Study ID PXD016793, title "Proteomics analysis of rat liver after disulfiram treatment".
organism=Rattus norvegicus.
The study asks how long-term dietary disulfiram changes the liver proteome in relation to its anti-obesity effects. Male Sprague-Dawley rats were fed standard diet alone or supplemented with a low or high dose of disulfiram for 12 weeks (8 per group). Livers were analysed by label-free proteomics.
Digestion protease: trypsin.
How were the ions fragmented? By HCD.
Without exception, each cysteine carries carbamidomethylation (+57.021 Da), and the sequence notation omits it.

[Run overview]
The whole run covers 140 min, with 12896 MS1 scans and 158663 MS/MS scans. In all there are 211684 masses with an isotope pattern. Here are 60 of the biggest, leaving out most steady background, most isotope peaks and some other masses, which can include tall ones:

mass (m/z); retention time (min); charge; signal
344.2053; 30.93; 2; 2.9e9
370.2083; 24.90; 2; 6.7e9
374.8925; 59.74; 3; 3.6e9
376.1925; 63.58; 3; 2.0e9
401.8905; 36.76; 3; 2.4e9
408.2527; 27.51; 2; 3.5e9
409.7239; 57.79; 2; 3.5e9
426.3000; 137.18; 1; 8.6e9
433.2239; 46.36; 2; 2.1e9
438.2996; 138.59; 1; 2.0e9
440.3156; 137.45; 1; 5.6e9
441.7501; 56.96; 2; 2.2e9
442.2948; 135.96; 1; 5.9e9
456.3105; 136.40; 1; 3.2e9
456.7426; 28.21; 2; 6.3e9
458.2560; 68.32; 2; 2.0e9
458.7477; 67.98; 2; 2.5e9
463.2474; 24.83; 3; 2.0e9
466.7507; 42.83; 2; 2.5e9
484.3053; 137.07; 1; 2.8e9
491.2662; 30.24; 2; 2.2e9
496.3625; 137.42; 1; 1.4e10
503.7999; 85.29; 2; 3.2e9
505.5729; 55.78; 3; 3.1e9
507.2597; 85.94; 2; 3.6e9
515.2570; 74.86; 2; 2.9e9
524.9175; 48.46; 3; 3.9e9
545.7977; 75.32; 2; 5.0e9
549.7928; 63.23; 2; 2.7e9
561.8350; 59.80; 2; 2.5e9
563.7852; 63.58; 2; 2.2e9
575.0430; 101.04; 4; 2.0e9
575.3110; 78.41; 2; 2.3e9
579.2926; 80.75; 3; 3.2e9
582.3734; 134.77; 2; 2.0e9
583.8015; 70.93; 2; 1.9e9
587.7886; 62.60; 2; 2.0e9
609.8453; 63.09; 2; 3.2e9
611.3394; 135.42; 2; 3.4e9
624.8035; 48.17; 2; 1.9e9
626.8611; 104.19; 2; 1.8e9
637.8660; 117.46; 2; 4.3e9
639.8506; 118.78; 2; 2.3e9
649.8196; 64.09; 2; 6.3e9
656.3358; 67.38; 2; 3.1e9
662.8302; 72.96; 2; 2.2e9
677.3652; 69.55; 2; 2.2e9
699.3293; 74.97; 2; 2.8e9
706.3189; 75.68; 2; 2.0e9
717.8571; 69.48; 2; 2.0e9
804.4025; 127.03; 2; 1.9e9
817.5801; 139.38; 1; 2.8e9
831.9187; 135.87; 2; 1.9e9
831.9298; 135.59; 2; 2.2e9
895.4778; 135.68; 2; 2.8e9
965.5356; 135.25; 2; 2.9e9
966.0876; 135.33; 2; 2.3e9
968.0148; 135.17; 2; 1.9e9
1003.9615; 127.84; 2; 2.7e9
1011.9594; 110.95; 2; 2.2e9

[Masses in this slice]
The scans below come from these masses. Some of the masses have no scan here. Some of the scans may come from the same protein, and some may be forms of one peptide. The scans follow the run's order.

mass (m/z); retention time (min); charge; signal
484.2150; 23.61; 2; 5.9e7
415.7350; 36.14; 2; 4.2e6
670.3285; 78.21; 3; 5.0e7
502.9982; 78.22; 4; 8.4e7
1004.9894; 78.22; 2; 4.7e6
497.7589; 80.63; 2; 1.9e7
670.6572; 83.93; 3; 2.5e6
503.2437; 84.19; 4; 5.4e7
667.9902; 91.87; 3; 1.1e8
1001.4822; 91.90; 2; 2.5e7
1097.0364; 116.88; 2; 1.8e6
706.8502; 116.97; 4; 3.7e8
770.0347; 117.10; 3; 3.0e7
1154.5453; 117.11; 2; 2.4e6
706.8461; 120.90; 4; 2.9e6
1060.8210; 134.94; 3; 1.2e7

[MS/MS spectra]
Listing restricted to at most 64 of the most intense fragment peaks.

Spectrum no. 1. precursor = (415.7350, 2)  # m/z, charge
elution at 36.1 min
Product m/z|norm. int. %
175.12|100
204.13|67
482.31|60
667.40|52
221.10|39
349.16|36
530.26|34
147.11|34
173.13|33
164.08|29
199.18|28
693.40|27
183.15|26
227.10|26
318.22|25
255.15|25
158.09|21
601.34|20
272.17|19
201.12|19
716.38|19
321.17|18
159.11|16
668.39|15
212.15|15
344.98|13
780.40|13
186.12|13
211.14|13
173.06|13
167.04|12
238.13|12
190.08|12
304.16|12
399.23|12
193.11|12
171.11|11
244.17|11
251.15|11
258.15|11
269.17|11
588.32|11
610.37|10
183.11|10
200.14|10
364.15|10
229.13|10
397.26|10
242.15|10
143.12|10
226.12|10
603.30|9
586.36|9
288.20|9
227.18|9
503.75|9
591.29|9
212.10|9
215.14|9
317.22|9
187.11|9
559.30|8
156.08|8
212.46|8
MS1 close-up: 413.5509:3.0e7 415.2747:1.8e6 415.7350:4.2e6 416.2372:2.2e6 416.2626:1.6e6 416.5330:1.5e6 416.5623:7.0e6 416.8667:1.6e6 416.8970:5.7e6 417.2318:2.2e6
Assignment: [+26.0157]-HGQPIPR, 0.90
Source protein: Phenylalanine-4-hydroxylase (Pah, P04176)
Ions assigned: y1 (175.12); y4 (482.31); b2 (221.10); b3 (349.16); b1 (164.08); y2-NH3 (255.15); y1-NH3 (158.09); y2 (272.17); a3 (321.17); a2 (193.11); y5 (610.37); b5 (559.30)

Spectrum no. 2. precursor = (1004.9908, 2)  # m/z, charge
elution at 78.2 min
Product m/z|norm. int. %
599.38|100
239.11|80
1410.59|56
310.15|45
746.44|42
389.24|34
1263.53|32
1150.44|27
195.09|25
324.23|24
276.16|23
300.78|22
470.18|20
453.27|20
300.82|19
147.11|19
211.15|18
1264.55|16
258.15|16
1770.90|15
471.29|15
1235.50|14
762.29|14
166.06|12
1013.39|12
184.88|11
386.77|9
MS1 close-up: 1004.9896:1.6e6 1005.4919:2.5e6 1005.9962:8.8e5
Assignment: THACYEHNHIFPLLEK, 0.99
Source protein: Phenylalanine-4-hydroxylase (Pah, P04176)
Ions assigned: y5 (599.38); b2 (239.11); b11 (1410.59); b3 (310.15); y6 (746.44); y3 (389.24); b10 (1263.53); b9 (1150.44); int. PLL (324.23); y2 (276.16); b4 (470.18); int. PLLE (453.27); y1 (147.11); int. PL (211.15); y2-H2O (258.15); b6 (762.29); b8 (1013.39)

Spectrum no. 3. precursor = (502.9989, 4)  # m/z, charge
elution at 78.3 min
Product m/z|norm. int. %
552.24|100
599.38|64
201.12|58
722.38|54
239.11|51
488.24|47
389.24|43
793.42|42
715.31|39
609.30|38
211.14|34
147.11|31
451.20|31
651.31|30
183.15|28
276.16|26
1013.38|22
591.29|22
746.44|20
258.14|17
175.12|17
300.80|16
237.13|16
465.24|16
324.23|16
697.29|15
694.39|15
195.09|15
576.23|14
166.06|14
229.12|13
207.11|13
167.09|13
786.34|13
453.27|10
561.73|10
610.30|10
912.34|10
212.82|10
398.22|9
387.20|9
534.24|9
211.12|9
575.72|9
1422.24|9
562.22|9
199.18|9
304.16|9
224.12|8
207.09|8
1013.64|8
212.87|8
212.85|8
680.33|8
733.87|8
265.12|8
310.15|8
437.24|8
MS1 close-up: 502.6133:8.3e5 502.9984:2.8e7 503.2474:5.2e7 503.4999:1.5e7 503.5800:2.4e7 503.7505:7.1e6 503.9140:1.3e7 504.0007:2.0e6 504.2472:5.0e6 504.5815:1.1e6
The same neutral mass as scan 2, at another charge and at about the same time. Shared peaks include that scan's b2, b3, b8, y1, y2, y3, y5 and y6.
Assignment: THACYEHNHIFPLLEK, 0.99
Source protein: Phenylalanine-4-hydroxylase (Pah, P04176)
Ions assigned: y5 (599.38); b2 (239.11); y3 (389.24); y1 (147.11); y2 (276.16); b8 (1013.38); y6 (746.44); y2-H2O (258.14); int. PLL (324.23); b11-NH3^2+ (697.29); int. PLLE (453.27); int. HIF (398.22); b3 (310.15)
Probably co-isolated: DIVHSGLAYTM[+15.9949]ER [z=3] - y1 (175.12); b2 (229.12); y2 (304.16); y3 (451.20); b4 (465.24); y4 (552.24); b6 (609.30); y5 (715.31); b7 (722.38); y6 (786.34); b8 (793.42)

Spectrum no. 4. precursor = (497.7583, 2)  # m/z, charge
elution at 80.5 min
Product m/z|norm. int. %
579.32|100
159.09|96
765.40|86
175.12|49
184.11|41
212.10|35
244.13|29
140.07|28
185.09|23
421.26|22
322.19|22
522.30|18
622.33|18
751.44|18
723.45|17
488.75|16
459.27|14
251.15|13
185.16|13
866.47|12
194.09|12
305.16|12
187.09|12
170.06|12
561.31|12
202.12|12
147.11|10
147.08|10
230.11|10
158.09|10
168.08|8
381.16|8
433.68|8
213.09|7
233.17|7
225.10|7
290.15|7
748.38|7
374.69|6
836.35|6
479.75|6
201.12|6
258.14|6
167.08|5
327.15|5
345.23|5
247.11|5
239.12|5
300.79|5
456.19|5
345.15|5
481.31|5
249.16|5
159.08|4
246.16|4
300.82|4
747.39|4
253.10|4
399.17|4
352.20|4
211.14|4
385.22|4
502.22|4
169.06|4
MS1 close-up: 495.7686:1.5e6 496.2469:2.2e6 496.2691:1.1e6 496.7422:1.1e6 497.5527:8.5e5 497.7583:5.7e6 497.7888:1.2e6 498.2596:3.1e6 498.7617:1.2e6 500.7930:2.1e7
Assignment: QTWGTVFR, 0.99
Source protein: Phenylalanine-4-hydroxylase (Pah, P04176)
Ions assigned: y5 (579.32); imm. W (159.09); y6 (765.40); y1 (175.12); b2-H2O (212.10); y3 (421.26); y2 (322.19); y4 (522.30); precursor-H2O^2+ (488.75); y2-NH3 (305.16); y5-H2O (561.31); a2 (202.12); b2 (230.11); y1-NH3 (158.09); b2-NH3 (213.09); y6-NH3 (748.38); y6-NH3^2+ (374.69); int. TV (201.12); int. GTV (258.14); int. TWG-H2O (327.15); b4-NH3 (456.19); int. TWG (345.15); int. GT (159.08); y6-H2O (747.39); b3-NH3 (399.17)

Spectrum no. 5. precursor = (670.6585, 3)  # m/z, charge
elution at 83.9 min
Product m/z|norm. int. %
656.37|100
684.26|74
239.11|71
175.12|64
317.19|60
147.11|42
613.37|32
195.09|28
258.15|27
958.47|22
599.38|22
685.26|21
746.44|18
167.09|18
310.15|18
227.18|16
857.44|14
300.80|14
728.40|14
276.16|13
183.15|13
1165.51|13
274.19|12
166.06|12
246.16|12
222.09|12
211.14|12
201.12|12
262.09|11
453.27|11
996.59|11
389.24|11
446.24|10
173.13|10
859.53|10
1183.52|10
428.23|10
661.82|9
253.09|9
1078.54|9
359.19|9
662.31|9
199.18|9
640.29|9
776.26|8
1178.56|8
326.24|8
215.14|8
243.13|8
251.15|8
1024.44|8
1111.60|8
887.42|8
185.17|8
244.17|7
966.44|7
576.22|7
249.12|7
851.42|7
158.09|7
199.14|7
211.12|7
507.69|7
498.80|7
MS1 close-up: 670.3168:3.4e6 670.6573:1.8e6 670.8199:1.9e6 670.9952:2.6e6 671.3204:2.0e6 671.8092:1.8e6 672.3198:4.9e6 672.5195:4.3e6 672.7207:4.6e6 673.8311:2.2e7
Relative to scan 2, this peptide measures about 0.99 Da heavier. Shared peaks include scan 2's b2, b3, y1, y2, y3, y5 and y6.
Assignment: THACYEHN[+0.9840]HIFPLLEK, 0.98
Source protein: Phenylalanine-4-hydroxylase (Pah, P04176)
Ions assigned: b2 (239.11); y1 (147.11); y2-H2O (258.15); y5 (599.38); y6 (746.44); b3 (310.15); y2 (276.16); int. PLLE (453.27); y8 (996.59); y3 (389.24); y7 (859.53); y9 (1111.60); b9^2+ (576.22); a2 (211.12); b8^2+ (507.69); y8^2+ (498.80)

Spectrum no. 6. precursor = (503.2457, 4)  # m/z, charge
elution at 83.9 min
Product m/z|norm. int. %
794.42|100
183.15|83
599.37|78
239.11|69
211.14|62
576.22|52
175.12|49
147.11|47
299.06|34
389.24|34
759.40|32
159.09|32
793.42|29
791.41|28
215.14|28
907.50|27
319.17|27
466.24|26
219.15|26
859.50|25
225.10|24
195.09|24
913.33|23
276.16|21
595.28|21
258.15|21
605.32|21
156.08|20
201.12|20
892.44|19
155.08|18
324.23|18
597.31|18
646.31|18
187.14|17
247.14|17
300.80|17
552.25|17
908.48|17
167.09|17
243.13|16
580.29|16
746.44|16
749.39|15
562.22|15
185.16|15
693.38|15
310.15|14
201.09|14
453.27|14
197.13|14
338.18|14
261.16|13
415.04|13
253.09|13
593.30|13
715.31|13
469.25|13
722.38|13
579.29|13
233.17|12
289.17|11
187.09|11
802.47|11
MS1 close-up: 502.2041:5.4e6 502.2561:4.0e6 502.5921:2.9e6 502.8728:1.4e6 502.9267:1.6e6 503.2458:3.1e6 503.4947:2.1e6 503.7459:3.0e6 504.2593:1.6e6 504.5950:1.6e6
Same neutral mass as scan 5, at another charge and at about the same time. Recurring here: that scan's b2, b3, b9^2+, y1, y2, y3, y5 and y6.
Assignment: THACYEHN[+0.9840]HIFPLLEK, 0.90
Source protein: Phenylalanine-4-hydroxylase (Pah, P04176)
Ions assigned: y5 (599.37); b2 (239.11); b9^2+ (576.22); y1 (147.11); y3 (389.24); y2 (276.16); y2-H2O (258.15); int. PLL (324.23); y6 (746.44); b3 (310.15); int. PLLE (453.27)

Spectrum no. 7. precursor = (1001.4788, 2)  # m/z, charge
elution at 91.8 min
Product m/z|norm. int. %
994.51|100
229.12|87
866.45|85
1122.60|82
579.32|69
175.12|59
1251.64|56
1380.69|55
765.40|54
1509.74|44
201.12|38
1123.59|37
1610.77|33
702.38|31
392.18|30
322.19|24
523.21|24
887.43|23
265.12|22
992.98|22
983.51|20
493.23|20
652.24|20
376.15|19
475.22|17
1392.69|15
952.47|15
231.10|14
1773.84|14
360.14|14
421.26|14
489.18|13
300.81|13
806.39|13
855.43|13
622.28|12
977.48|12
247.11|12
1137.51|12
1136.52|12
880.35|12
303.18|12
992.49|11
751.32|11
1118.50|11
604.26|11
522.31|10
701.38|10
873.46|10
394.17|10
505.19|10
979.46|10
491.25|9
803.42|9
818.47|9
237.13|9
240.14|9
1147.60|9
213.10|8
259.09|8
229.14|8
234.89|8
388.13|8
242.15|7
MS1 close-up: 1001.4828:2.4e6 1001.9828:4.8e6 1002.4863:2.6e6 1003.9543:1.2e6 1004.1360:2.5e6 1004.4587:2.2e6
Relative to scan 4, this peptide measures about 1007.44 Da heavier. Shared peaks include that scan's y1, y2, y3, y4, y5 and y6.
Assignment: VEYTEEEKQTWGTVFR, 0.99
Source protein: Phenylalanine-4-hydroxylase (Pah, P04176)
Ions assigned: y8 (994.51); b2 (229.12); y7 (866.45); y9 (1122.60); y5 (579.32); y1 (175.12); y10 (1251.64); y11 (1380.69); y6 (765.40); y12 (1509.74); a2 (201.12); y13 (1610.77); b3 (392.18); y2 (322.19); int. EYTE (523.21); y14^2+ (887.43); int. YT (265.12); precursor-NH3^2+ (992.98); b4 (493.23); b4-H2O (475.22); int. TE (231.10); y14 (1773.84); int. TEE (360.14); y3 (421.26); int. TEEE (489.18); b5 (622.28); y8-NH3 (977.48); int. YT-H2O (247.11); b9 (1136.52); b7 (880.35); precursor-H2O^2+ (992.49); b6 (751.32); b9-H2O (1118.50); b5-H2O (604.26); y4 (522.31); int. YT-CO (237.13); int. EE (259.09); int. EEE (388.13)

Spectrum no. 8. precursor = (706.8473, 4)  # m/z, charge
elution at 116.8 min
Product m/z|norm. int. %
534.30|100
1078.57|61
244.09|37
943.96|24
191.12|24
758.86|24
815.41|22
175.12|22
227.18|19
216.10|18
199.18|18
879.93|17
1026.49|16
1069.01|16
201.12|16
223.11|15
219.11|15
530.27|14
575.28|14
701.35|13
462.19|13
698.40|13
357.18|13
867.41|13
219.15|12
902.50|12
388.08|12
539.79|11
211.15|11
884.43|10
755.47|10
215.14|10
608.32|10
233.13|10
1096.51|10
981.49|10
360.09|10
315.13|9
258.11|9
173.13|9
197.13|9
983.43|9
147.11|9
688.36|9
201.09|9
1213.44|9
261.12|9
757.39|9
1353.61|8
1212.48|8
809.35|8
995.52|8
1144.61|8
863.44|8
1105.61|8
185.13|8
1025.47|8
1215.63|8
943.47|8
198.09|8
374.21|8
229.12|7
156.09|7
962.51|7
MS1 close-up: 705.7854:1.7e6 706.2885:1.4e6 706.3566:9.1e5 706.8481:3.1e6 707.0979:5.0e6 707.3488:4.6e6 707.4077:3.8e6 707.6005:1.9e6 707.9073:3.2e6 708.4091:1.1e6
Assignment: FAN[+0.9840]QILSYGAELDADHPGFKDPVYR, 0.65 or FANQ[+0.9840]ILSYGAELDADHPGFKDPVYR, 0.30
The fragments leave the site open.
Source protein: Phenylalanine-4-hydroxylase (Pah, P04176)
Ions assigned for the leading candidate: y4 (534.30); y9 (1078.57); int. N[+0.9840]Q (244.09); y17^2+ (943.96); a2 (191.12); y13^2+ (758.86); y14^2+ (815.41); y1 (175.12); int. IL (227.18); int. N[+0.9840]Q-CO (216.10); int. IL-CO (199.18); y15^2+ (879.93); y19^2+ (1069.01); int. LS (201.12); b2 (219.11); b5 (575.28); y12^2+ (701.35); b4 (462.19); int. N[+0.9840]QI (357.18); y9^2+ (539.79); y10^2+ (608.32); int. AN[+0.9840]Q (315.13); int. GAE (258.11); int. LS-CO (173.13); int. PV (197.13); b6 (688.36); int. AE (201.09); b7-H2O (757.39); y18^2+ (1025.47); y10 (1215.63); int. LD (229.12)

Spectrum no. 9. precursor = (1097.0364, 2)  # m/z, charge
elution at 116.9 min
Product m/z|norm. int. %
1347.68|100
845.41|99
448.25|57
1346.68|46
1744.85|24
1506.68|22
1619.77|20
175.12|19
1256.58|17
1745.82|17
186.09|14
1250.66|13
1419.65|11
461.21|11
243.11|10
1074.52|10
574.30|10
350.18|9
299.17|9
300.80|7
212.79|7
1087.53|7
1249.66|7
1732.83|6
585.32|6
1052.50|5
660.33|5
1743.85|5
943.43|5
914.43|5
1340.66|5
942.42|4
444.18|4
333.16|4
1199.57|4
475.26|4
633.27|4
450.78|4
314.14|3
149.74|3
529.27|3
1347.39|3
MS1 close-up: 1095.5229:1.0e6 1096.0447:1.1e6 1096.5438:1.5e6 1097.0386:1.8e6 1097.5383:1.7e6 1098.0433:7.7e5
Assignment: FANQILSYGAELDADHPGFK, 0.90
Source protein: Phenylalanine-4-hydroxylase (Pah, P04176)
Ions assigned: y4 (448.25); y14 (1506.68); y15 (1619.77); y12 (1256.58); b16 (1745.82); y13 (1419.65); b4 (461.21); b5 (574.30); y16 (1732.83); y5 (585.32); b4-NH3 (444.18); b3 (333.16); y11 (1199.57); int. ANQ (314.14)

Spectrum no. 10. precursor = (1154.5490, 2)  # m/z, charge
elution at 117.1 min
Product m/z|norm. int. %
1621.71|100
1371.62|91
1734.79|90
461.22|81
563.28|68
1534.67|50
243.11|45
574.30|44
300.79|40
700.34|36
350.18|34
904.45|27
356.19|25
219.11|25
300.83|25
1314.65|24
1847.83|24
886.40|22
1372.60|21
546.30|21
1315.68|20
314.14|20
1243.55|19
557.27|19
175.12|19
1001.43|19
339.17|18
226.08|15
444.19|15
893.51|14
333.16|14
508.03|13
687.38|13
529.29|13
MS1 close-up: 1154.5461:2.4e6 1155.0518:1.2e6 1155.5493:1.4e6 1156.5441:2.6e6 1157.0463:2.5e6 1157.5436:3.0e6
Compared with scan 9, this peptide measures about 115.03 Da heavier. Shared peaks include scan 9's b3, b4 and b5. Moved by the same mass: that scan's y4 to 563.28 (y5 here), y5 to 700.34 (y6 here), y12 to 1371.62 (y13 here), y13 to 1534.67 (y14 here), y14 to 1621.71 (y15 here).
Assignment: FANQILSYGAELDADHPGFKD, 0.99
Source protein: Phenylalanine-4-hydroxylase (Pah, P04176)
Ions assigned: y15 (1621.71); y13 (1371.62); y16 (1734.79); b4 (461.22); y5 (563.28); y14 (1534.67); int. NQ (243.11); b5 (574.30); y6 (700.34); int. NQI (356.19); b2 (219.11); y8 (886.40); a5 (546.30); int. ANQ (314.14); y11 (1243.55); b5-NH3 (557.27); y9 (1001.43); b4-NH3 (444.19); b3 (333.16); b6 (687.38)

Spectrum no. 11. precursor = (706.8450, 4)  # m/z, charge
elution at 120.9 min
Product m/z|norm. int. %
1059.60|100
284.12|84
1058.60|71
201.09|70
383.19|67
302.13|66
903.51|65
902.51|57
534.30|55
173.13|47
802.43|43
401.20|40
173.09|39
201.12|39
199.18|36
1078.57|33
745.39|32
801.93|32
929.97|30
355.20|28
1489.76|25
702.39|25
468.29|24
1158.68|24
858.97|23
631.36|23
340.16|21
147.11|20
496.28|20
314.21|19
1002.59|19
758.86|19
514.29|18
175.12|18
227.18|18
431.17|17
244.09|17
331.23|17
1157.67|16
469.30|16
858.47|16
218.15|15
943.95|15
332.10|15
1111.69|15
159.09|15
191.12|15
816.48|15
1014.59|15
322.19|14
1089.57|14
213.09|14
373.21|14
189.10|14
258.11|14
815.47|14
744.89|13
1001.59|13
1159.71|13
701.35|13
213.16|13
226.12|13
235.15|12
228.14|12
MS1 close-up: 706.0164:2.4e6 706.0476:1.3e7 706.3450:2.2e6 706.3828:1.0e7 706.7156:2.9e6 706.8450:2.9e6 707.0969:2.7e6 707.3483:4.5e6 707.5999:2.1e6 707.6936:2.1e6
Assignment: FAN[+0.9840]QILSYGAELDADHPGFKDPVYR, 0.60 or FANQ[+0.9840]ILSYGAELDADHPGFKDPVYR, 0.20
The fragments leave the site open.
Source protein: Phenylalanine-4-hydroxylase (Pah, P04176), if the peptide is right
Ions assigned for the leading candidate: y4 (534.30); y9 (1078.57); y13^2+ (758.86); y1 (175.12); y17^2+ (943.95); a2 (191.12); y12^2+ (701.35)

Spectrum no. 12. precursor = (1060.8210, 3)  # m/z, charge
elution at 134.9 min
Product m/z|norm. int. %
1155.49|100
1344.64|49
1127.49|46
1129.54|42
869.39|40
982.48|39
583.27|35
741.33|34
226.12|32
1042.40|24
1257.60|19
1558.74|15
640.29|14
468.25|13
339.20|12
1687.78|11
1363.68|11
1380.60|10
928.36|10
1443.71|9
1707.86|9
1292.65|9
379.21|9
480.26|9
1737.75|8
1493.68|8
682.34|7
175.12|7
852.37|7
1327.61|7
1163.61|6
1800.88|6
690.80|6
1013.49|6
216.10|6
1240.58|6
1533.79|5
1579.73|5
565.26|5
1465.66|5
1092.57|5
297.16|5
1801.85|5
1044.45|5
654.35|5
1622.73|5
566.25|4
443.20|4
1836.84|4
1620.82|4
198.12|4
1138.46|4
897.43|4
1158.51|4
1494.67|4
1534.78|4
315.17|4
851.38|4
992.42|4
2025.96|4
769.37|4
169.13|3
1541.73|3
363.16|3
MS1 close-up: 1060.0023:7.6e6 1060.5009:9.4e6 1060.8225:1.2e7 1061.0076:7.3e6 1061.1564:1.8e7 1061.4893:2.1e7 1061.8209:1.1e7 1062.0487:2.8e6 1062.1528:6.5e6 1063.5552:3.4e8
Assignment: YCGFREDNIPQLEDVSQFLQTCTGFR, 0.99
Source protein: Phenylalanine-4-hydroxylase (Pah, P04176)
Ions assigned: b9 (1155.49); y11 (1344.64); a9 (1127.49); y9 (1129.54); y7 (869.39); y8 (982.48); int. PQLED (583.27); y6 (741.33); int. PQ (226.12); b8 (1042.40); y10 (1257.60); y13 (1558.74); y5 (640.29); int. PQLE (468.25); int. IPQ (339.20); y14 (1687.78); b11 (1380.60); b7 (928.36); y12 (1443.71); y3 (379.21); y4 (480.26); b14 (1737.75); b12 (1493.68); int. PQLEDV (682.34); y1 (175.12); y7-NH3 (852.37); y11-NH3 (1327.61); b11^2+ (690.80); y17^2+ (1013.49); int. SQ (216.10); y10-NH3 (1240.58); int. VSQ-H2O (297.16); b13 (1622.73); b15 (1836.84); int. PQ-CO (198.12); b9-NH3 (1138.46); b25-H2O^2+ (1494.67); int. VSQ (315.17); y7-H2O (851.38); y17 (2025.96); int. SQF (363.16)

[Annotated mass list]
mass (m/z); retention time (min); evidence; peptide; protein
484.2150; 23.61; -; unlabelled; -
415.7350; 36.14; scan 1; [+26.0157]-HGQPIPR; Pah
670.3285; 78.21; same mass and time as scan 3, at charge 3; THACYEHNHIFPLLEK; Pah
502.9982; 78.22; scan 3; THACYEHNHIFPLLEK; Pah
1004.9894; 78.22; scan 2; THACYEHNHIFPLLEK; Pah
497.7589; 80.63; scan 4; QTWGTVFR; Pah
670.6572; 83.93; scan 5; THACYEHN[+0.9840]HIFPLLEK; Pah
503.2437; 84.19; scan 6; THACYEHN[+0.9840]HIFPLLEK; Pah
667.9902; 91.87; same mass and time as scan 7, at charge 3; VEYTEEEKQTWGTVFR; Pah
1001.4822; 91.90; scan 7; VEYTEEEKQTWGTVFR; Pah
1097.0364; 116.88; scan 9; FANQILSYGAELDADHPGFK; Pah
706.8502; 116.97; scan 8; FAN[+0.9840]QILSYGAELDADHPGFKDPVYR (site uncertain); Pah
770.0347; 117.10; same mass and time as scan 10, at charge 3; FANQILSYGAELDADHPGFKD; Pah
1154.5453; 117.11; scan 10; FANQILSYGAELDADHPGFKD; Pah
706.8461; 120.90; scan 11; FAN[+0.9840]QILSYGAELDADHPGFKDPVYR (uncertain); Pah, if the peptide is right
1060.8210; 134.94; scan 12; YCGFREDNIPQLEDVSQFLQTCTGFR; Pah

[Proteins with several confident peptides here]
- Scans 1, 2, 3, 4, 5, 6, 7, 8, 9, 10 and 12: 8 peptides of Phenylalanine-4-hydroxylase (Pah, P04176). These scans cover residues 131-155, 170-192 and 200-241 of its 453 residues. Scan 11 may belong here too.